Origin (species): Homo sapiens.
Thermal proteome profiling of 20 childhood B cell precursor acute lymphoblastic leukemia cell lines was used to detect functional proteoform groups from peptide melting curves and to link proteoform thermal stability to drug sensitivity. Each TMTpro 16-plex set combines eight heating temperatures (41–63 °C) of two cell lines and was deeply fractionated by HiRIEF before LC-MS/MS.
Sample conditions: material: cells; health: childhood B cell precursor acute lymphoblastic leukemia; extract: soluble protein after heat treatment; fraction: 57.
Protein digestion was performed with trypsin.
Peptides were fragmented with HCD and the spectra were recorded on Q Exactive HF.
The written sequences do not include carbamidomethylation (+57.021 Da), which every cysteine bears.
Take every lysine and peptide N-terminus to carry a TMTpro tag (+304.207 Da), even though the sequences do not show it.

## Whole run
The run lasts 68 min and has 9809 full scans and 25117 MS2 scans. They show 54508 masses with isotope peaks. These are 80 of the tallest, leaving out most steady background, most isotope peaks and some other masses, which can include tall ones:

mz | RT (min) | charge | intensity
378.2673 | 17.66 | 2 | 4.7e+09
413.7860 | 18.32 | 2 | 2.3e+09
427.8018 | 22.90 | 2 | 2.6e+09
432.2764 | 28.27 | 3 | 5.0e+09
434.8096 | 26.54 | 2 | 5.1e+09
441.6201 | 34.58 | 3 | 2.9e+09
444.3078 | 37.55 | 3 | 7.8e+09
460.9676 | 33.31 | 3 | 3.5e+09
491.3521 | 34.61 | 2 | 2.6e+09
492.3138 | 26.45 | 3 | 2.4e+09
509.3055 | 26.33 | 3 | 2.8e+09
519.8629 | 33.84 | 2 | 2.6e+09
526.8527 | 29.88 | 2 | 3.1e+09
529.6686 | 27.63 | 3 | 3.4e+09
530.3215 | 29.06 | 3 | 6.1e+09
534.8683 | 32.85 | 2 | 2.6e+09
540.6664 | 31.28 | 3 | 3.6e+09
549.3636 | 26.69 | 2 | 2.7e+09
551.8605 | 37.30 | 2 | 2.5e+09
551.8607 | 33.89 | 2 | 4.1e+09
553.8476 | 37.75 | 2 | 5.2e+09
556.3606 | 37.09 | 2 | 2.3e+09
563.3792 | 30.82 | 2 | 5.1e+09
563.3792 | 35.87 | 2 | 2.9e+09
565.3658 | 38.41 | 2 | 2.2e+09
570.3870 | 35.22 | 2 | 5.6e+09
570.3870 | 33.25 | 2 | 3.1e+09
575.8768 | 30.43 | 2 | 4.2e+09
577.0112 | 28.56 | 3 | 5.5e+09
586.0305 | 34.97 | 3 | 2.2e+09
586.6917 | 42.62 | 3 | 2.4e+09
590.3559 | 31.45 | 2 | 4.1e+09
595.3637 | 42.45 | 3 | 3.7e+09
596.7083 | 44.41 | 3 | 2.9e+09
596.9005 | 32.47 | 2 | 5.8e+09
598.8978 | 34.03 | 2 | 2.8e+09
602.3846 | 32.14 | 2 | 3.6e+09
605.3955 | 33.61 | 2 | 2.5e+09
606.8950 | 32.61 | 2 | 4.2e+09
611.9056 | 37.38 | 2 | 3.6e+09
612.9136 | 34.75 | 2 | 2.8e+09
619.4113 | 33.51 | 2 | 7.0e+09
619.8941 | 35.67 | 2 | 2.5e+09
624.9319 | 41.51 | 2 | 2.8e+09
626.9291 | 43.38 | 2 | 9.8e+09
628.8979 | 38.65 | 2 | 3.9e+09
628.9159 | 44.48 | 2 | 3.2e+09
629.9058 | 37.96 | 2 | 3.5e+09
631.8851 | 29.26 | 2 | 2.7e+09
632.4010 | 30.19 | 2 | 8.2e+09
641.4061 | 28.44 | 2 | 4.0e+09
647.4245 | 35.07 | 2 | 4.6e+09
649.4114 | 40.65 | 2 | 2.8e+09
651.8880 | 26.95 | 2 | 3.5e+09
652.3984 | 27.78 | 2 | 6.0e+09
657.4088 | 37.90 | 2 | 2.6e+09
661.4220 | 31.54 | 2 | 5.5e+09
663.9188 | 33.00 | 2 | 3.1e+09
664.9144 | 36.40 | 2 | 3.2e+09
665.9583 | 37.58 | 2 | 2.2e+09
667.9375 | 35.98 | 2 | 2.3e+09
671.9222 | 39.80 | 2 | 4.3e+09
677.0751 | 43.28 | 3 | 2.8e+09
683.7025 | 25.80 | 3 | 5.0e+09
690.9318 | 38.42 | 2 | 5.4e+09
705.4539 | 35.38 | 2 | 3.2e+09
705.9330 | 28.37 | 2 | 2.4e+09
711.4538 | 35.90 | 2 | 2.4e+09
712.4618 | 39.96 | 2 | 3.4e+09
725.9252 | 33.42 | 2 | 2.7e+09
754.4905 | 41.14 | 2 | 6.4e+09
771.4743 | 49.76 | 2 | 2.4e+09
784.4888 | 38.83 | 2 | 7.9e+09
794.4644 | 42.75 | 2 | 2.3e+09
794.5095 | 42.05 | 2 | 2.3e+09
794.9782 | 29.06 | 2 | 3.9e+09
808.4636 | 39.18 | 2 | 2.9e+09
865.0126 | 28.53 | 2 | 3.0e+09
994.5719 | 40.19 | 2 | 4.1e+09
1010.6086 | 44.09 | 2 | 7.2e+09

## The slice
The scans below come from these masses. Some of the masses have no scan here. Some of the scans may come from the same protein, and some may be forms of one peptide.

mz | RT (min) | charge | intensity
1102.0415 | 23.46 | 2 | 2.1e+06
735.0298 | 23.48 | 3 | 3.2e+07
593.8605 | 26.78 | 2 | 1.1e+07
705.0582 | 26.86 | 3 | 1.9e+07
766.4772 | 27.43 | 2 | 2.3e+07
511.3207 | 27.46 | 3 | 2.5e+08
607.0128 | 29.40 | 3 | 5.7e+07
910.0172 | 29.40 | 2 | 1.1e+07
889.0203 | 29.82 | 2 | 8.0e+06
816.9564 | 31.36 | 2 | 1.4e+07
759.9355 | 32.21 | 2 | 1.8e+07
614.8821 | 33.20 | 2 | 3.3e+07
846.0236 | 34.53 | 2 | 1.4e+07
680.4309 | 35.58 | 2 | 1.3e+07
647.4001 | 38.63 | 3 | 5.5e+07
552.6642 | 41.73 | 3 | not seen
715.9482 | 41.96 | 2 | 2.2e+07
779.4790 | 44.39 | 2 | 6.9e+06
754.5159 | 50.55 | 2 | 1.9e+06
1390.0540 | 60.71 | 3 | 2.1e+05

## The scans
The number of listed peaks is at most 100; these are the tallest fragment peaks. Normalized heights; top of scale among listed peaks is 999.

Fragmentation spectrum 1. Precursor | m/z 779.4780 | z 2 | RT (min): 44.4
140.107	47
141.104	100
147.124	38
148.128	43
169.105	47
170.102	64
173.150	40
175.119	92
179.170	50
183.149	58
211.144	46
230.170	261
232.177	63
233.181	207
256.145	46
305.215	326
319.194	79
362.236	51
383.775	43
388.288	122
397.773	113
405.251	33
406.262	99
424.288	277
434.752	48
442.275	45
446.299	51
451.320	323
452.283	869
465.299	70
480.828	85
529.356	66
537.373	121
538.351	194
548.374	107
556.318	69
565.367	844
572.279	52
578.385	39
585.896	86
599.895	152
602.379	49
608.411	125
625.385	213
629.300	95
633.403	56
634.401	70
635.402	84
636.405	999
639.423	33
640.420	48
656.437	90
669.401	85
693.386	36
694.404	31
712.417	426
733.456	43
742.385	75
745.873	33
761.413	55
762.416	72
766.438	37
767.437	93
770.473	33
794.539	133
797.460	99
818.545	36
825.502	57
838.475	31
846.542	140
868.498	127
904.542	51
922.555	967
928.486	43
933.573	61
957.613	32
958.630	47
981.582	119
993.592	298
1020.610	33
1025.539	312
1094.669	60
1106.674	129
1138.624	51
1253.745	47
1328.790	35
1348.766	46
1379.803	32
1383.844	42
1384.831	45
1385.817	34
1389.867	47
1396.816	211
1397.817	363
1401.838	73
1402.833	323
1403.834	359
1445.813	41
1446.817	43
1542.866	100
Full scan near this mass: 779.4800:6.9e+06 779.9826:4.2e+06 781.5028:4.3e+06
Proposed peptide: FLAPISSSK (prob. 0.99)
From: Protein arginine N-methyltransferase 5 (PRMT5, O14744)
Peak annotations: 636.405: b3 | 922.555: y6 | 452.283: b1 | 565.367: b2 | 712.417: y4 | 305.215: cleaved tag | 451.320: y1 | 993.592: y7 | 424.288: a1 | 625.385: y3 | 538.351: y2 | 846.542: b5 | 1106.674: y8 | 608.411: a3 | 537.373: a2 | 933.573: b6 | 183.149: int PI-CO | 825.502: y5 | 904.542: y6-H2O | 211.144: int PI | 733.456: b4 | 818.545: a5 | 770.473: parent-H2O 2+ | 1020.610: b7 | 694.404: y4-H2O

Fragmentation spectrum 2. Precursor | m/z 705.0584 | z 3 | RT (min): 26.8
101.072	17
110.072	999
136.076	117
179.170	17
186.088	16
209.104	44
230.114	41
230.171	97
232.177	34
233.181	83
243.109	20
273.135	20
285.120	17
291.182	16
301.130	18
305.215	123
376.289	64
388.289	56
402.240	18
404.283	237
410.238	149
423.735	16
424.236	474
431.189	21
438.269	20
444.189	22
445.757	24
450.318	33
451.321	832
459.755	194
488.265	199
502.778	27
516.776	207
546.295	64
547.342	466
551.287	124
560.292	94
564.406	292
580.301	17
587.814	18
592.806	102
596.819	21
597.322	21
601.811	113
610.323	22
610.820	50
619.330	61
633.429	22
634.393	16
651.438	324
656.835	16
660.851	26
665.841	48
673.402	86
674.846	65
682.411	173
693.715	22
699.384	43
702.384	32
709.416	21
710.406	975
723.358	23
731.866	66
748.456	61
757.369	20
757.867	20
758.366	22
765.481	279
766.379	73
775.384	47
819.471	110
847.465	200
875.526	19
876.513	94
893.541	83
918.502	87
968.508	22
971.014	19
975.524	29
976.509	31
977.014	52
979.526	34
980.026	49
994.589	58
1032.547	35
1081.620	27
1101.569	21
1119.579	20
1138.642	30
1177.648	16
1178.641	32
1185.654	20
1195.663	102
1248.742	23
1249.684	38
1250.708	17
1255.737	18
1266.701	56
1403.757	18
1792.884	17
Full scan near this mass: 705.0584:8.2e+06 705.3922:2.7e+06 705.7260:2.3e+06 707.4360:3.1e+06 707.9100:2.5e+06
Proposed peptide: VE(+14.02)YHAGGSTQNSIK (prob. 0.90)
From: Adenosine kinase (ADK, P55263)
Peak annotations: 110.072: immonium H | 710.406: b3 | 451.321: y1 | 424.236: b4 2+ | 547.342: b2 | 651.438: y3 | 564.406: y2 | 765.481: y4 | 404.283: b1 | 516.776: b7 2+ | 847.465: b4 | 488.265: b6 2+ | 459.755: b5 2+ | 682.411: a3 | 551.287: b8-H2O 2+ | 305.215: cleaved tag | 136.076: immonium Y | 601.811: b9-H2O 2+ | 819.471: a4 | 1195.663: y9 | 560.292: b8 2+ | 876.513: y5-NH3 | 918.502: b5 | 893.541: y5 | 766.379: b12-H2O 2+ | 731.866: b11 2+ | 674.846: b10 2+ | 376.289: a1 | 748.456: y4-NH3 | 994.589: y6 | 1266.701: y10 | 610.820: b9 2+ | 665.841: b10-H2O 2+ | 775.384: b12 2+ | 209.104: int HA | 699.384: parent-NH3 3+ | 230.114: int TQ | 1249.684: y10-NH3 | 1032.547: b7 | 702.384: y11 2+ | 1178.641: y9-NH3 | 1138.642: y8 | 975.524: b6 | 1081.620: y7 | 723.358: b11-NH3 2+ | 444.189: int E(+14.02)YH | 633.429: y3-H2O | 1101.569: b8-H2O | 431.189: int STQN | 438.269: y5-H2O 2+ | 243.109: int QN | 273.135: int YH-CO | 1119.579: b8 | 875.526: y5-H2O | 301.130: int YH | 1403.757: y11 | 101.072: immonium Q | 186.088: int AGG | 1177.648: y9-H2O

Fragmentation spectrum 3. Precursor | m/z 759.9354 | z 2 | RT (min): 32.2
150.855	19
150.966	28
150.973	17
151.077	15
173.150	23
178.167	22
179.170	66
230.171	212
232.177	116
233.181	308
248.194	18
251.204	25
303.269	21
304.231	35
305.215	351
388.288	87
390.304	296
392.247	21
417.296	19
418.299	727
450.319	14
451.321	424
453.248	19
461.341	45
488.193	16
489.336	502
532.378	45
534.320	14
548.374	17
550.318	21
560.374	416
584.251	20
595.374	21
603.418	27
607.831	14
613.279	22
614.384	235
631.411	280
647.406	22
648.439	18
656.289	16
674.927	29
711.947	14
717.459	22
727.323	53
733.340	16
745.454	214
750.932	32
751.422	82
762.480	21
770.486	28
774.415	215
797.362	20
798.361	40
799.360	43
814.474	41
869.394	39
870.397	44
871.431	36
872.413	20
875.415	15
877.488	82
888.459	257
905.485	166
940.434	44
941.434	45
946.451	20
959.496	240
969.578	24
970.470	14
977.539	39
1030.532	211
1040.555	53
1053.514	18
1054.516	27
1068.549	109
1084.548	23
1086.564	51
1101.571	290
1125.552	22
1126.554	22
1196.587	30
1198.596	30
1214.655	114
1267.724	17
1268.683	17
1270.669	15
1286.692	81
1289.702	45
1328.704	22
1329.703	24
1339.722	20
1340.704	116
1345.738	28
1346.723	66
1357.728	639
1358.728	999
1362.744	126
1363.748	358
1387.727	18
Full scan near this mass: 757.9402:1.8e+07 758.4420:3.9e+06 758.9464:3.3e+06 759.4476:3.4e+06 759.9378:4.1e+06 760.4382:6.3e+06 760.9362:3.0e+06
Proposed peptide: LAAANCYK (prob. 0.99)
From: Adenosine kinase (ADK, P55263)
Peak annotations: 418.299: b1 | 489.336: b2 | 451.321: y1 | 560.374: b3 | 305.215: cleaved tag | 390.304: a1 | 1101.571: y7 | 631.411: b4 | 888.459: y4 | 959.496: y5 | 614.384: y2 | 774.415: y3 | 745.454: b5 | 1030.532: y6 | 905.485: b6 | 1068.549: b7 | 877.488: a6 | 751.422: parent-NH3 2+ | 1040.555: a7 | 461.341: a2 | 532.378: a3 | 871.431: y4-NH3 | 750.932: parent-H2O 2+ | 603.418: a4 | 1084.548: y7-NH3 | 717.459: a5

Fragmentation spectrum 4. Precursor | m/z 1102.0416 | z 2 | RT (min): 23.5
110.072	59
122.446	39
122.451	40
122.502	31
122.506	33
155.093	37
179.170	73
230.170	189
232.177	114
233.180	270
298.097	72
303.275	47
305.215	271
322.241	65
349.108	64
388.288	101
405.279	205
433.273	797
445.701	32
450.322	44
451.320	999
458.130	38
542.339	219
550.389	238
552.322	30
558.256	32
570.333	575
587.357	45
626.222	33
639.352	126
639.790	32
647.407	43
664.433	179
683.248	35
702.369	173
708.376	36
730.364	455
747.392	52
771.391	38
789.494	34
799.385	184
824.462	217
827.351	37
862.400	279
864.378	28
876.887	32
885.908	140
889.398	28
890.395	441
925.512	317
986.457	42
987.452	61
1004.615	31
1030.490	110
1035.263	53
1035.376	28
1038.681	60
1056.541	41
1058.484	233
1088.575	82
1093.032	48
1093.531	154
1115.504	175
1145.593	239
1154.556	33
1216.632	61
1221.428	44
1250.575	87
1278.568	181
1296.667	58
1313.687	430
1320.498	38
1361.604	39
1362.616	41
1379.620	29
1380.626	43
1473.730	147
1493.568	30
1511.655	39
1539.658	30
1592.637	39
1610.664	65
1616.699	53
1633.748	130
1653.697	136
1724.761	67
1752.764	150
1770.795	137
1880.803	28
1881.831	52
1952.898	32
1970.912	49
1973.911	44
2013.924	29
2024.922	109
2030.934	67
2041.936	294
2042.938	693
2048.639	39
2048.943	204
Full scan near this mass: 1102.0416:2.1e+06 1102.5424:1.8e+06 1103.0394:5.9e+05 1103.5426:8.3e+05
Proposed peptide: QHCCPAGYTCNVK (prob. 0.99)
From: Progranulin (GRN, P28799)
Peak annotations: 451.320: y1 | 433.273: b1 | 570.333: b2 | 730.364: b3 | 890.395: b4 | 1313.687: y9 | 925.512: y5 | 862.400: a4 | 305.215: cleaved tag | 1145.593: y7 | 550.389: y2 | 1058.484: b6 | 542.339: a2 | 824.462: y4 | 405.279: a1 | 1278.568: b8 | 664.433: y3 | 1115.504: b7 | 702.369: a3 | 1093.531: parent-NH3 2+ | 1752.764: b12 | 1473.730: y10 | 885.908: y12 2+ | 1770.795: y12 | 1653.697: b11 | 1633.748: y11 | 1030.490: a6 | 1250.575: a8 | 1088.575: y6 | 298.097: int HC | 1724.761: a12 | 987.452: b5 | 1216.632: y8 | 110.072: immonium H | 1296.667: y9-NH3 | 1093.032: parent-H2O 2+ | 1380.626: b9 isotope | 647.407: y3-NH3 | 1362.616: b9-H2O isotope | 1511.655: a10 | 1361.604: b9-H2O | 458.130: int HCC | 827.351: b11 2+ | 639.790: b8 2+ | 558.256: b7 2+ | 876.887: b12 2+ | 1539.658: b10 | 552.322: b2-H2O | 1379.620: b9

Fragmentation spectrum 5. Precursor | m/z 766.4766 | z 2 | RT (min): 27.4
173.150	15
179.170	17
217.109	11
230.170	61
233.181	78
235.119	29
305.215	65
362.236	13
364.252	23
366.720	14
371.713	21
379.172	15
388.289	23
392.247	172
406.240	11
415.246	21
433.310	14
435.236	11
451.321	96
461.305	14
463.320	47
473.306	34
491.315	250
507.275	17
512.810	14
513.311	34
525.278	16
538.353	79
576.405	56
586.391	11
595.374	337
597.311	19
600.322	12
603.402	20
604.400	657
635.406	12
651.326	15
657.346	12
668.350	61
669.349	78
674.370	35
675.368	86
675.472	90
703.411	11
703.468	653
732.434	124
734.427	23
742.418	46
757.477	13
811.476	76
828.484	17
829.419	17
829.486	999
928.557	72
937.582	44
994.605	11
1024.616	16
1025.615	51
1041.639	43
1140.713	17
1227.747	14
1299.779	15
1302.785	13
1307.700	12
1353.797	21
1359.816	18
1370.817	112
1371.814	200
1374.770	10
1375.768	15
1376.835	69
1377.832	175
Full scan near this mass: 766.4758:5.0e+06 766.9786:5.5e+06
Proposed peptide: SVLVPHGSK (prob. 0.99)
From: 1,4-alpha-glucan-branching enzyme (GBE1, Q04446)
Peak annotations: 829.486: y5 | 604.400: b3 | 703.468: b4 | 595.374: y3 | 491.315: b2 | 392.247: b1 | 732.434: y4 | 451.321: y1 | 675.472: a4 | 538.353: y2 | 811.476: y5-H2O | 928.557: y6 | 305.215: cleaved tag | 576.405: a3 | 463.320: a2 | 937.582: b6 | 1041.639: y7 | 473.306: b2-H2O | 235.119: int PH | 364.252: a1 | 415.246: y5 2+ | 1140.713: y8 | 1024.616: y7-NH3 | 379.172: int PHGS | 512.810: y7-NH3 2+ | 433.310: y1-H2O | 366.720: y4 2+ | 757.477: parent-H2O 2+ | 994.605: b7 | 586.391: b3-H2O | 406.240: y5-H2O 2+

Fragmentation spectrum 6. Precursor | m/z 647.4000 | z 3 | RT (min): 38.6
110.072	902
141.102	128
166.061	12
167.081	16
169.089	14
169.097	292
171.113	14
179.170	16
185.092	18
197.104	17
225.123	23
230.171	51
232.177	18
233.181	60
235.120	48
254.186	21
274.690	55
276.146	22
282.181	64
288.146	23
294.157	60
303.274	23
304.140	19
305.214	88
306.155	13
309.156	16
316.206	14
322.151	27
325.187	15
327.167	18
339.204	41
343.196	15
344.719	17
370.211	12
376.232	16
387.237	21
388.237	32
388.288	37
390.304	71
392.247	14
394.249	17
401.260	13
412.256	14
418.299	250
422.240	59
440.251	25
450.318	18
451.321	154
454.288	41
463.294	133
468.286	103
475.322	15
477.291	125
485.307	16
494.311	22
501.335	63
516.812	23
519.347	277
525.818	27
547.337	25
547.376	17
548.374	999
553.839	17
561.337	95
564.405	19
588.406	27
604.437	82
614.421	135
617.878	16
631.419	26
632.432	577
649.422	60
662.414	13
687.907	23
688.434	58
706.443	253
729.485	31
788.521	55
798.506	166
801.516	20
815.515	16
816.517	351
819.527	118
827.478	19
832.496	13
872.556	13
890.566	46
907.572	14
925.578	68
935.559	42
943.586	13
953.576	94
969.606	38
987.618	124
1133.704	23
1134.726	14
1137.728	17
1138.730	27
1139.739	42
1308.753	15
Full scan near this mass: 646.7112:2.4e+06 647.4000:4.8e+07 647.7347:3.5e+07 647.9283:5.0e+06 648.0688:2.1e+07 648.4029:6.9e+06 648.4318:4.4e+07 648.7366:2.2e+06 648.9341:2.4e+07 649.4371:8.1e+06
Proposed peptide: ITLPSHPALGTPK (prob. 0.99)
From: Histone deacetylase complex subunit SAP130 (SAP130, Q9H0E3)
Peak annotations: 548.374: y2 | 110.072: immonium H | 632.432: b3 | 816.517: b5 | 169.097: int PA | 519.347: b2 | 706.443: y4 | 418.299: b1 | 798.506: b5-H2O | 451.321: y1 | 614.421: b3-H2O | 141.102: int PA-CO | 477.291: b6 2+ | 987.618: y7 | 819.527: y5 | 468.286: b6-H2O 2+ | 561.337: b8 2+ | 953.576: b6 | 305.214: cleaved tag | 604.437: a3 | 390.304: a1 | 925.578: a6 | 282.181: int PAL | 501.335: b2-H2O | 649.422: y3 | 688.434: y4-H2O | 274.690: y2 2+ | 788.521: a5 | 235.120: int HP | 890.566: y6 | 935.559: b6-H2O | 339.204: int PALG | 969.606: y7-H2O | 729.485: b4 | 525.818: b7 2+ | 322.151: int PSH | 440.251: int PALGT | 687.907: b11-H2O 2+ | 516.812: b7-H2O 2+ | 494.311: y7 2+ | 801.516: y5-H2O | 304.140: int PSH-H2O | 185.092: int PS | 553.839: y8-H2O 2+ | 344.719: y4-H2O 2+ | 167.081: int PS-H2O | 617.878: b9 2+ | 485.307: y7-H2O 2+ | 1308.753: y10 | 343.196: int ALGT | 171.113: int LG | 316.206: y3-H2O 2+ | 401.260: y5-H2O 2+ | 306.155: int HPA | 872.556: y6-H2O

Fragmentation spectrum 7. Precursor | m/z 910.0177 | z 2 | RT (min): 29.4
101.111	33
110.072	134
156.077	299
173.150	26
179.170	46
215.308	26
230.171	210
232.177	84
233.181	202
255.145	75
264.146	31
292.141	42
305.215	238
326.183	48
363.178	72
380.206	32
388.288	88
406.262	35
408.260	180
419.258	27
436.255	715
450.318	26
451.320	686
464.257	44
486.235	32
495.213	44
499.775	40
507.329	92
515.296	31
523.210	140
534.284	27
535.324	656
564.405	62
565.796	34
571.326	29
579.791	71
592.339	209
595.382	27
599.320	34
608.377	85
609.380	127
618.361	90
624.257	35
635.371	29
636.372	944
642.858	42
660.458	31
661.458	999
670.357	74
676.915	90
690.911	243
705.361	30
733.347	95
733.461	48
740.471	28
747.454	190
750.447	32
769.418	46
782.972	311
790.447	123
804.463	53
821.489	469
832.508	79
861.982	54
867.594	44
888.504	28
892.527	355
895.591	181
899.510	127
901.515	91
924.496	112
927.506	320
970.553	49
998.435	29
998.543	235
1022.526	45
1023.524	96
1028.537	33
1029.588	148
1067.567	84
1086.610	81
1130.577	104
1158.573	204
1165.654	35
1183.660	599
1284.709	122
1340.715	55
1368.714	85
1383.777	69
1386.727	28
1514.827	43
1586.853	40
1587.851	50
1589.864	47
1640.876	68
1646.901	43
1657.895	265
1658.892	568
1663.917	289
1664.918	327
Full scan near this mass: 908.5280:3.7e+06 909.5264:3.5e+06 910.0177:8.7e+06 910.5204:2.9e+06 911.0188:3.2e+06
Proposed peptide: MVTPGHACPIK (prob. 0.99)
From: Fructose-bisphosphate aldolase C (ALDOC, P09972)
Peak annotations: 661.458: y3 | 636.372: b3 | 436.255: b1 | 451.320: y1 | 535.324: b2 | 1183.660: y8 | 821.489: y4 | 892.527: y5 | 927.506: b6 | 305.215: cleaved tag | 998.543: b7 | 592.339: y8 2+ | 1158.573: b8 | 408.260: a1 | 1029.588: y6 | 523.210: int PGHAC | 110.072: immonium H | 899.510: a6 | 790.447: b5 | 1284.709: y9 | 1130.577: a8 | 507.329: a2 | 618.361: b3-H2O | 1368.714: b10 | 608.377: a3 | 1086.610: y7 | 363.178: int PGHA | 579.791: b8 2+ | 1383.777: y10 | 564.405: y2 | 1340.715: a10 | 804.463: y4-NH3 | 970.553: a7 | 464.257: b6 2+ | 642.858: y9 2+ | 292.141: int PGH | 499.775: b7 2+ | 515.296: y6 2+

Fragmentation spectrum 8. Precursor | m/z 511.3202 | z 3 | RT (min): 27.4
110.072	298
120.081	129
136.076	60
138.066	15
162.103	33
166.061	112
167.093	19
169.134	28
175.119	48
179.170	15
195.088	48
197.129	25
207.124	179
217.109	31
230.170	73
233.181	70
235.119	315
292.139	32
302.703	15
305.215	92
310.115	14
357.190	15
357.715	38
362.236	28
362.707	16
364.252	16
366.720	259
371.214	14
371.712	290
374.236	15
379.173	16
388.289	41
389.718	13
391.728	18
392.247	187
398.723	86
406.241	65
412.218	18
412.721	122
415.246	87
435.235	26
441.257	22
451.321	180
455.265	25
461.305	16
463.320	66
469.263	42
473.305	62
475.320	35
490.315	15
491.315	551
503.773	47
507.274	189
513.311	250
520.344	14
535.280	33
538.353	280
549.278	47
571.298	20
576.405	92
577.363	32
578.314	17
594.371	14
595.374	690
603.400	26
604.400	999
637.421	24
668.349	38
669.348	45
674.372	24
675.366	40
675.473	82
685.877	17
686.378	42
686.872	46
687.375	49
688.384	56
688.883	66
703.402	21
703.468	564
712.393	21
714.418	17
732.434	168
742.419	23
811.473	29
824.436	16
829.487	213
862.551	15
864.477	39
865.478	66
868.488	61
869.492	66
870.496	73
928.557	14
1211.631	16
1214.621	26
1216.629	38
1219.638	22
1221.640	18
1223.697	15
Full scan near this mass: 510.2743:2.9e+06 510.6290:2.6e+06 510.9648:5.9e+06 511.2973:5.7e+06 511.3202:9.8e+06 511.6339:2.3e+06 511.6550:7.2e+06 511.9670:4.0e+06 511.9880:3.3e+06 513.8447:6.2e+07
The same neutral mass as scan 5, at another charge and at about the same time. The peaks in common include scan 5's y1, y2, y3, y4, y4 2+, y5, y5 2+ and y6.
Proposed peptide: SVLVPHGSK (prob. 0.99)
From: 1,4-alpha-glucan-branching enzyme (GBE1, Q04446)
Peak annotations: 604.400: b3 | 595.374: y3 | 703.468: b4 | 491.315: b2 | 235.119: int PH | 110.072: immonium H | 538.353: y2 | 366.720: y4 2+ | 829.487: y5 | 392.247: b1 | 451.321: y1 | 207.124: int PH-CO | 732.434: y4 | 576.405: a3 | 305.215: cleaved tag | 415.246: y5 2+ | 675.473: a4 | 463.320: a2 | 406.241: y5-H2O 2+ | 473.305: b2-H2O | 195.088: int HG | 357.715: y4-H2O 2+ | 577.363: y3-H2O | 292.139: int PHG | 811.473: y5-H2O | 169.134: int VP-CO | 197.129: int VP | 167.093: int HG-CO | 714.418: y4-H2O | 364.252: a1 | 379.173: int PHGS | 928.557: y6 | 520.344: y2-H2O

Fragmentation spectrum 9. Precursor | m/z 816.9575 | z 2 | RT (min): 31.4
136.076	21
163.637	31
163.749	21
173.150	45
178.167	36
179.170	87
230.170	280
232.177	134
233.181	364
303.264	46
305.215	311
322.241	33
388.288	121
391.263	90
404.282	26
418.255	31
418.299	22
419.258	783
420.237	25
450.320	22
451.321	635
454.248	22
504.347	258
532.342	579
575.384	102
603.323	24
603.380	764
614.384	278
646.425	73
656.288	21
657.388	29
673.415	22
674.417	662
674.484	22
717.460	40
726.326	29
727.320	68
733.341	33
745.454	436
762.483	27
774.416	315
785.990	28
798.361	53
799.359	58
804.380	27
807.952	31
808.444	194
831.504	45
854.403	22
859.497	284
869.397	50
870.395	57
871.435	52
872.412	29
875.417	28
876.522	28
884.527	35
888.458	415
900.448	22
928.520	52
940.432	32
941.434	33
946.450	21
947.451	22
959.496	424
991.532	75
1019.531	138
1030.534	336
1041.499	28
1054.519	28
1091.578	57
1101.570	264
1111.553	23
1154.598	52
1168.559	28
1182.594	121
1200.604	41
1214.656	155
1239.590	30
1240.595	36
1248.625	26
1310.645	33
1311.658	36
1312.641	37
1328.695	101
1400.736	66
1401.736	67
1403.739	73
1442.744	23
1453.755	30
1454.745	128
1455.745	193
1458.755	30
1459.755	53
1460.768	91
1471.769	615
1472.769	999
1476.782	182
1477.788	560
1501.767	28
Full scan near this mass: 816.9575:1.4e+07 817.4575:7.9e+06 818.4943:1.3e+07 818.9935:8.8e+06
Against scan 3, this peptide measures about 114.04 Da heavier. The peaks in common include that scan's y1, y2, y3, y4, y5, y6 and y7. Shifted by that mass: that scan's b1 to 532.342 (b2 here), b2 to 603.380 (b3 here), b3 to 674.417 (b4 here), b4 to 745.454 (b5 here), b5 to 859.497 (b6 here).
Proposed peptide: NLAAANCYK (prob. 0.99)
From: Adenosine kinase (ADK, P55263)
Peak annotations: 419.258: b1 | 603.380: b3 | 674.417: b4 | 451.321: y1 | 532.342: b2 | 745.454: b5 | 959.496: y5 | 888.458: y4 | 1030.534: y6 | 774.416: y3 | 305.215: cleaved tag | 859.497: b6 | 614.384: y2 | 1101.570: y7 | 504.347: a2 | 808.444: parent-NH3 2+ | 1214.656: y8 | 1019.531: b7 | 1182.594: b8 | 575.384: a3 | 391.263: a1 | 991.532: a7 | 646.425: a4 | 871.435: y4-NH3 | 1154.598: a8 | 831.504: a6 | 717.460: a5 | 807.952: parent-H2O 2+ | 657.388: b4-NH3 | 136.076: immonium Y

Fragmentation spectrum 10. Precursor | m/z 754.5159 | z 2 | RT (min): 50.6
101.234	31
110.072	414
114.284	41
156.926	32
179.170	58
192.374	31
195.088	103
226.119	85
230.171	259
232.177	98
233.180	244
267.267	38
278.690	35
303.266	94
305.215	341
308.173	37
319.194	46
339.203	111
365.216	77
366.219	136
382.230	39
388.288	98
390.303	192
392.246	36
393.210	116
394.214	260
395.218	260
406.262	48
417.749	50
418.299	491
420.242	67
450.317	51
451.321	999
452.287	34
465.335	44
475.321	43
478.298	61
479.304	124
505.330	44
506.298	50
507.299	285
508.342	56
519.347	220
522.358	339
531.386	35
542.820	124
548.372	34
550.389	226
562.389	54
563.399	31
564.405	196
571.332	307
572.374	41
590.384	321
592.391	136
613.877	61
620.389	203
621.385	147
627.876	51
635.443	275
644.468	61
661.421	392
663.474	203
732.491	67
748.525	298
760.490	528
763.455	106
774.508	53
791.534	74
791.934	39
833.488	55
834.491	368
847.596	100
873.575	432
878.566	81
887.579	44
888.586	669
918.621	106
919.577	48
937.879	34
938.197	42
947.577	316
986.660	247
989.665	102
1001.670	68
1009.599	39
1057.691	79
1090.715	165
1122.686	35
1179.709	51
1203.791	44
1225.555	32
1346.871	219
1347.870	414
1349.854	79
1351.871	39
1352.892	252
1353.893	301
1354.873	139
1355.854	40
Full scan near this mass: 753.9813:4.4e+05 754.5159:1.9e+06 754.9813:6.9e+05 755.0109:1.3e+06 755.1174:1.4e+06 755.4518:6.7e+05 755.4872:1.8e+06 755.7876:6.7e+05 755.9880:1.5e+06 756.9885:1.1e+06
Proposed peptide: LTAAVLLAK (prob. 0.90)
From: Glucose 1,6-bisphosphate synthase (PGM2L1, Q6PCE3)
Peak annotations: 451.321: y1 | 760.490: b5 | 418.299: b1 | 873.575: b6 | 661.421: b4 | 305.215: cleaved tag | 522.358: y2 | 590.384: b3 | 748.525: y4 | 635.443: y3 | 986.660: b7 | 519.347: b2 | 390.303: a1 | 1090.715: y8 | 989.665: y7 | 847.596: y5 | 1057.691: b8 | 732.491: a5 | 562.389: a3 | 505.330: y2-NH3 | 572.374: b3-H2O

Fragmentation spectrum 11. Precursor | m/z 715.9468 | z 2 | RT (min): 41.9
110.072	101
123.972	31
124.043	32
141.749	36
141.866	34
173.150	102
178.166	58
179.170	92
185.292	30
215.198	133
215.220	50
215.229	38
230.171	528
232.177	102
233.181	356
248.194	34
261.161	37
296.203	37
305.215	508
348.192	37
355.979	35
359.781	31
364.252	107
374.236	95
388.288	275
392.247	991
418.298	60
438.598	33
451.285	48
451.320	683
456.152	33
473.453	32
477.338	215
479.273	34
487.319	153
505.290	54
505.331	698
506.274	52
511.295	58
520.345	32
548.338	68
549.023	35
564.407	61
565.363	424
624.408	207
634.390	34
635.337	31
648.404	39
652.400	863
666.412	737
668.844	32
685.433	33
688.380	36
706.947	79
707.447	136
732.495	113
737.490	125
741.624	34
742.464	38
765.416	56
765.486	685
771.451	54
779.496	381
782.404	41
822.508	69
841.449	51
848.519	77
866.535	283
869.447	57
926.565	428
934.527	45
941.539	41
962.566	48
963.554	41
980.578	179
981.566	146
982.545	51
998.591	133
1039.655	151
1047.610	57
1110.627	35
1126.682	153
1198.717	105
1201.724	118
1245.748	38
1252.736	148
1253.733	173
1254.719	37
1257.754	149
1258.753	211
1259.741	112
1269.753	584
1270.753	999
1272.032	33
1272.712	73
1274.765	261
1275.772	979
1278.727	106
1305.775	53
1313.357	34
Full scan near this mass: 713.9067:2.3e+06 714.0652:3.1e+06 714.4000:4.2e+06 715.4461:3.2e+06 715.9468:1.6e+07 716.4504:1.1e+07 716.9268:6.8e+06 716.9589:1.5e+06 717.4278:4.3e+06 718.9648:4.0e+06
Proposed peptide: SIFLTNK (prob. 0.99)
From: Protein arginine N-methyltransferase 5 (PRMT5, O14744)
Peak annotations: 392.247: b1 | 652.400: b3 | 666.412: y3 | 505.331: b2 | 765.486: b4 | 451.320: y1 | 305.215: cleaved tag | 926.565: y5 | 565.363: y2 | 779.496: y4 | 866.535: b5 | 477.338: a2 | 624.408: a3 | 980.578: b6 | 487.319: b2-H2O | 1039.655: y6 | 707.447: parent-H2O 2+ isotope | 737.490: a4 | 364.252: a1 | 706.947: parent-H2O 2+ | 848.519: b5-H2O | 548.338: y2-NH3 | 962.566: b6-H2O | 963.554: b6-NH3 | 648.404: y3-H2O | 261.161: int IF | 634.390: b3-H2O

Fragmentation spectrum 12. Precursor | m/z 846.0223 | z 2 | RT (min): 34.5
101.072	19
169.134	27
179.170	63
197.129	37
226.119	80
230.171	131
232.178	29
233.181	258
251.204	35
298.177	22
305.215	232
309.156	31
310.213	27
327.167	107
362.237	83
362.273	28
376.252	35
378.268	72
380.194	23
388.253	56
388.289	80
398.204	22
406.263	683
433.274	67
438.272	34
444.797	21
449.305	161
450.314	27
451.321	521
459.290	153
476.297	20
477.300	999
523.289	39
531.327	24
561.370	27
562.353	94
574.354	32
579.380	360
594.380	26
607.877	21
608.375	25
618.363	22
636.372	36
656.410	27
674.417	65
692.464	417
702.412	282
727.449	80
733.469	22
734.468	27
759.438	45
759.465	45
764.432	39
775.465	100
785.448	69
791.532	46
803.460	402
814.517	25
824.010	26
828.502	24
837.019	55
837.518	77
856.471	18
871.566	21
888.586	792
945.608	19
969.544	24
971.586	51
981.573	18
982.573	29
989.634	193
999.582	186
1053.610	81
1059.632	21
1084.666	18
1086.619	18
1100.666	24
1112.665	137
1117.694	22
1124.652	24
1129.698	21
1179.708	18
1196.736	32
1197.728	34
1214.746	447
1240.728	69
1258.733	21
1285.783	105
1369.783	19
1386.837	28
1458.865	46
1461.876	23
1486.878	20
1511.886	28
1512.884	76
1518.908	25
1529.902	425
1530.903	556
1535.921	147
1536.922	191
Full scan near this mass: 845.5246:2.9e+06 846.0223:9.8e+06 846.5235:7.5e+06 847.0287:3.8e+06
Proposed peptide: TAPQTPVLQK (prob. 0.99)
From: Myosin light chain kinase, smooth muscle (MYLK, Q15746)
Peak annotations: 477.300: b2 | 888.586: y5 | 406.263: b1 | 451.321: y1 | 1214.746: y8 | 692.464: y3 | 803.460: b5 | 579.380: y2 | 702.412: b4 | 305.215: cleaved tag | 989.634: y6 | 999.582: b7 | 449.305: a2 | 459.290: b2-H2O | 1112.665: b8 | 327.167: int PQT | 1285.783: y9 | 775.465: a5 | 562.353: y2-NH3 | 226.119: int PQ | 837.518: parent-NH3 2+ | 378.268: a1 | 785.448: b5-H2O | 1240.728: b9 | 674.417: a4 | 837.019: parent-H2O 2+ | 971.586: a7 | 791.532: y4 | 523.289: int PQTPV | 197.129: int PV | 636.372: int PQTPVL | 1197.728: y8-NH3 | 438.272: int PVLQ | 1196.736: y8-H2O | 574.354: b3 | 309.156: int PQT-H2O | 310.213: int PVL | 561.370: y2-H2O | 169.134: int PV-CO | 608.375: y8 2+ isotope | 1100.666: y7-NH3 | 298.177: int TPV | 1117.694: y7 | 398.204: int APQT | 871.566: y5-NH3 | 444.797: y5 2+ | 607.877: y8 2+ | 101.072: immonium Q | 1084.666: a8 | 981.573: b7-H2O

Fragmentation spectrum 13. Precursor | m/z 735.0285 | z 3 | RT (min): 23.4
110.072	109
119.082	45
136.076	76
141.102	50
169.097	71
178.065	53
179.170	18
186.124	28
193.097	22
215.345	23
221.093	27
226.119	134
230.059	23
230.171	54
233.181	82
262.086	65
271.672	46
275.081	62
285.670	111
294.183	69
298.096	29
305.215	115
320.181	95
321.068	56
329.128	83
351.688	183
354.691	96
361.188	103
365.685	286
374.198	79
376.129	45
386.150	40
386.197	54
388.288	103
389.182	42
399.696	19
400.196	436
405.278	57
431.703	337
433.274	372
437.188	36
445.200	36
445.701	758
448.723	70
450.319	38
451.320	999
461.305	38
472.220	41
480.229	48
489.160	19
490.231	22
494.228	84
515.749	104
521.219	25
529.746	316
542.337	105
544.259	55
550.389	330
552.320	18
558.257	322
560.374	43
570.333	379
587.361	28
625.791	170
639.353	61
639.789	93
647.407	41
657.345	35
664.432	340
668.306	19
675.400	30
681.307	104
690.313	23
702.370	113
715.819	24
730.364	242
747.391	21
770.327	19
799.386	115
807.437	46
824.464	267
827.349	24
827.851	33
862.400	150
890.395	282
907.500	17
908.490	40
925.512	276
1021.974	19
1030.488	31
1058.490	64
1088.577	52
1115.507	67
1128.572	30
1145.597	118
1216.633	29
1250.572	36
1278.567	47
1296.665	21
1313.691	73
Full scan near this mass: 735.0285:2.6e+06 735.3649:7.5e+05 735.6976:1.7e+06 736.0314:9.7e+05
The same neutral mass as scan 4, at another charge and at about the same time. Recurring here: that scan's y2, y3, y4, y5, y6, y7, y8 and y9.
Proposed peptide: QHCCPAGYTCNVK (prob. 0.99)
From: Progranulin (GRN, P28799)
Peak annotations: 451.320: y1 | 445.701: b4 2+ | 570.333: b2 | 433.274: b1 | 664.432: y3 | 550.389: y2 | 558.257: b7 2+ | 529.746: b6 2+ | 365.685: b3 2+ | 890.395: b4 | 925.512: y5 | 824.464: y4 | 730.364: b3 | 862.400: a4 | 226.119: int PAG | 1145.597: y7 | 305.215: cleaved tag | 702.370: a3 | 285.670: b2 2+ | 110.072: immonium H | 542.337: a2 | 681.307: b9-H2O 2+ | 639.789: b8 2+ | 494.228: b5 2+ | 329.128: int CPA | 136.076: immonium Y | 1313.691: y9 | 169.097: int PA | 1115.507: b7 | 262.086: int TC | 1058.490: b6 | 275.081: int CN | 405.278: a1 | 321.068: int CC | 1088.577: y6 | 141.102: int PA-CO | 1278.567: b8 | 807.437: y4-NH3 | 376.129: int TCN | 389.182: int PAGY | 647.407: y3-NH3 | 908.490: y5-NH3 | 386.150: int CPAG | 1250.572: a8 | 437.188: b4-NH3 2+ | 657.345: y9 2+ | 827.851: b11 2+ isotope | 1030.488: a6 | 1128.572: y7-NH3 | 1216.633: y8 | 298.096: int HC | 221.093: int GY | 827.349: b11 2+ | 690.313: b9 2+ | 193.097: int GY-CO | 490.231: int PAGYT | 1296.665: y9-NH3 | 770.327: b10 2+ | 489.160: int CCPA | 552.320: b2-H2O | 907.500: y5-H2O

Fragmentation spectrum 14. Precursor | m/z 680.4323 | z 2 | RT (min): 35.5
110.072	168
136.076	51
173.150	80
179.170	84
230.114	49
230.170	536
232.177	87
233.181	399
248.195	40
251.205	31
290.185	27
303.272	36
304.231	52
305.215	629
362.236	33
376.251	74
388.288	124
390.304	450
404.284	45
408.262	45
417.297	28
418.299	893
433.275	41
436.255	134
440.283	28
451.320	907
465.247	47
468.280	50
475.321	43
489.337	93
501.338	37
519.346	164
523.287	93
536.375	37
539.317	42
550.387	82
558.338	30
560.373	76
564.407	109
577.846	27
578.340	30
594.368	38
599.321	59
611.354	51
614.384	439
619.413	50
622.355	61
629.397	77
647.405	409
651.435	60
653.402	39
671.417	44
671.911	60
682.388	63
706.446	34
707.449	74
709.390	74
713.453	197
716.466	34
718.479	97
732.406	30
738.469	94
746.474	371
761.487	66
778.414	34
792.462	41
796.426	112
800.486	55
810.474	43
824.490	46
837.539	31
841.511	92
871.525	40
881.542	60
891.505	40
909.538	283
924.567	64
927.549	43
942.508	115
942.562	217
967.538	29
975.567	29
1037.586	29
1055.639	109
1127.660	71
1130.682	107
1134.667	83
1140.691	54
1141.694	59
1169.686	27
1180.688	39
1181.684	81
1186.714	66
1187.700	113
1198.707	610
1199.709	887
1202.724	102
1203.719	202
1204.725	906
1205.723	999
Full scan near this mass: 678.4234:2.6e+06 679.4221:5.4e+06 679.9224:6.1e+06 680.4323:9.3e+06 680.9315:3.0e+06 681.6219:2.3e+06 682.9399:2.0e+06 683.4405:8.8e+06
Proposed peptide: IAASYVK (prob. 0.99)
From: Gamma-glutamyl hydrolase (GGH, Q92820)
Peak annotations: 451.320: y1 | 418.299: b1 | 305.215: cleaved tag | 390.304: a1 | 647.405: b4 | 909.538: b6 | 942.562: y6 | 713.453: y3 | 489.337: b2 | 550.387: y2 | 629.397: b4-H2O | 560.373: b3 | 881.542: a6 | 671.911: parent-NH3 2+ | 800.486: y4 | 136.076: immonium Y | 619.413: a4 | 230.114: int AAS | 671.417: parent-H2O 2+ | 810.474: b5 | 792.462: b5-H2O | 871.525: y5

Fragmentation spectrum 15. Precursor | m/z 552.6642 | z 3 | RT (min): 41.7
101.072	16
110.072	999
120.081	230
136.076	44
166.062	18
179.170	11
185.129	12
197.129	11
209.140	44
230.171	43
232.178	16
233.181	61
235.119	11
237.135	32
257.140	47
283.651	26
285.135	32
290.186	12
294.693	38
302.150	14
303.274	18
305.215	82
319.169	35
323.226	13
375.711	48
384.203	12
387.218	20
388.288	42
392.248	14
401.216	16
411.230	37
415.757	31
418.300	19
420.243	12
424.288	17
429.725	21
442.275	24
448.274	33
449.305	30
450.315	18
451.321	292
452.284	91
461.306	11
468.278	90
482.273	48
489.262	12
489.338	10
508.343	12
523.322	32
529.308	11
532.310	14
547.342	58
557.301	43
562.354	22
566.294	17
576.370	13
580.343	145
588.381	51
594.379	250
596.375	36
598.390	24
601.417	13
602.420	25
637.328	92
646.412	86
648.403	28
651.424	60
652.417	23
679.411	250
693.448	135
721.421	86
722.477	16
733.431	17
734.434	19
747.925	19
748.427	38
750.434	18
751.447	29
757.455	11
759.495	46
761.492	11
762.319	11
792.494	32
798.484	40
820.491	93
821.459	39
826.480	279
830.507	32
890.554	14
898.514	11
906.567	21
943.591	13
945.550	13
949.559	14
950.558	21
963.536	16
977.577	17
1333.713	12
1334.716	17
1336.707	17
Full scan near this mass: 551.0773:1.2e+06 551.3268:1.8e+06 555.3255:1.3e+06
Proposed peptide: FAGVFHVE(+14.02)K (prob. 0.90)
From: CD44 antigen (CD44, P16070)
Peak annotations: 110.072: immonium H | 451.321: y1 | 826.480: b5 | 679.411: b4 | 594.379: y2 | 120.081: immonium F | 580.343: b3 | 693.448: y3 | 452.284: b1 | 305.215: cleaved tag | 482.273: b6 2+ | 257.140: int FH-CO | 209.140: int HV-CO | 798.484: a5 | 285.135: int FH | 830.507: y4 | 523.322: b2 | 237.135: int HV | 415.757: y4 2+ | 977.577: y5 | 424.288: a1 | 963.536: b6 | 576.370: y2-H2O | 384.203: int VFH

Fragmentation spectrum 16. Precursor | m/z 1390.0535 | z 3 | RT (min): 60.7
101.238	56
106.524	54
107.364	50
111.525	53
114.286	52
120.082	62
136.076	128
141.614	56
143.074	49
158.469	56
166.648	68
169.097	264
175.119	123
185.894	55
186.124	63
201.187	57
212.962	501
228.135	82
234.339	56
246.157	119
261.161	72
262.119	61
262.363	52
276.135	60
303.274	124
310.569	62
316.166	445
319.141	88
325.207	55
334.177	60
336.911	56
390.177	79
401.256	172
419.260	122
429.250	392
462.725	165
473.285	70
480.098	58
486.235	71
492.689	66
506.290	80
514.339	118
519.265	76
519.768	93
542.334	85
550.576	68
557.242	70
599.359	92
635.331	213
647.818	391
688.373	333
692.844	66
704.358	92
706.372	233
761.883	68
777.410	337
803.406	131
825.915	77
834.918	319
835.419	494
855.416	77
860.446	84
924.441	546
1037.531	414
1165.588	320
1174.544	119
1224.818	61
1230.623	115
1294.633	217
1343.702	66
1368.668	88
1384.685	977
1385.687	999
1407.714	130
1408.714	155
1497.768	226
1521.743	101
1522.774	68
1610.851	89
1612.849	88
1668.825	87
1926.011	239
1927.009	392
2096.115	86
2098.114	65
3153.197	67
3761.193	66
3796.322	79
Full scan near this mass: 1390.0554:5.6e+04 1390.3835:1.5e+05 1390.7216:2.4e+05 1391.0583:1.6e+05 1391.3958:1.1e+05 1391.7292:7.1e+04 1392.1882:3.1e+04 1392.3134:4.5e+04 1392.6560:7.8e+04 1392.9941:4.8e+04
Proposed peptide: NSEAAM(+15.99)LQELNFGAYLGLPAFLLPLNQEDNTNLAR (prob. 0.99)
From: Protein arginine N-methyltransferase 5 (PRMT5, O14744)
Peak annotations: 1385.687: y12 isotope | 1384.685: y12 | 924.441: b6 | 316.166: int PAF | 1037.531: b7 | 429.250: int LPAF | 1927.009: y17 isotope | 777.410: b5 | 688.373: y6 | 1165.588: b8 | 169.097: int PA | 1926.011: y17 | 706.372: b4 | 1497.768: y13 | 1294.633: b9 | 635.331: b3 | 1408.714: b10 isotope | 803.406: y7 | 1407.714: b10 | 136.076: immonium Y | 175.119: y1 | 419.260: b1 | 1174.544: y10 | 246.157: y2 | 1230.623: b9-CH4SO | 1521.743: b11 | 1610.851: y14 | 319.141: int NFG | 1668.825: b12 | 2096.115: y19 | 542.334: int PAFLL | 860.446: b6-CH4SO | 228.135: int LN | 506.290: b2 | 390.177: int NFGA | 261.161: int FL | 473.285: y4 | 692.844: y12 2+ | 120.082: immonium F | 262.119: int NF | 334.177: int YLG | 276.135: int FGA

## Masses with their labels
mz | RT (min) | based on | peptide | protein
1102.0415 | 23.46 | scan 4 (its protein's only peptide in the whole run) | QHCCPAGYTCNVK | GRN (rests on one peptide)
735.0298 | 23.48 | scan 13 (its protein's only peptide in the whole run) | QHCCPAGYTCNVK | GRN (rests on one peptide)
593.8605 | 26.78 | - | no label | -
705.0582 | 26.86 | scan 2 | VE(+14.02)YHAGGSTQNSIK | ADK
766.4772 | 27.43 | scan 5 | SVLVPHGSK | GBE1
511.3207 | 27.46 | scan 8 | SVLVPHGSK | GBE1
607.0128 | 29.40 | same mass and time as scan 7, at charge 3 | MVTPGHACPIK | ALDOC
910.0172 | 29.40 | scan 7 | MVTPGHACPIK | ALDOC
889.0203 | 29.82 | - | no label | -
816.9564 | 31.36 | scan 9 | NLAAANCYK | ADK
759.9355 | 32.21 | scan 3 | LAAANCYK | ADK
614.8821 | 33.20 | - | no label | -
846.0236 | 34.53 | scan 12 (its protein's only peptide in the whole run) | TAPQTPVLQK | MYLK (rests on one peptide)
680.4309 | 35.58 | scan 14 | IAASYVK | GGH
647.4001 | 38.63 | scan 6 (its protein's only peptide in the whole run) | ITLPSHPALGTPK | SAP130 (rests on one peptide)
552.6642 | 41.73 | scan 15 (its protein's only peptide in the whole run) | FAGVFHVE(+14.02)K | CD44 (rests on one peptide)
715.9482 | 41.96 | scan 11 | SIFLTNK | PRMT5
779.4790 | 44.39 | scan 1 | FLAPISSSK | PRMT5
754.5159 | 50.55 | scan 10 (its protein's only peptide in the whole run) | LTAAVLLAK | PGM2L1 (rests on one peptide)
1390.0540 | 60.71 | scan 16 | NSEAAM(+15.99)LQELNFGAYLGLPAFLLPLNQEDNTNLAR | PRMT5

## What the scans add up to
- Scans 1, 11 and 16: 3 peptides of Protein arginine N-methyltransferase 5 (PRMT5, O14744). These scans cover residues 102-136, 234-240 and 471-479 of its 637 residues.
- Scans 2, 3 and 9: 3 peptides of Adenosine kinase (ADK, P55263). These scans cover residues 75-88 and 154-162 of its 362 residues.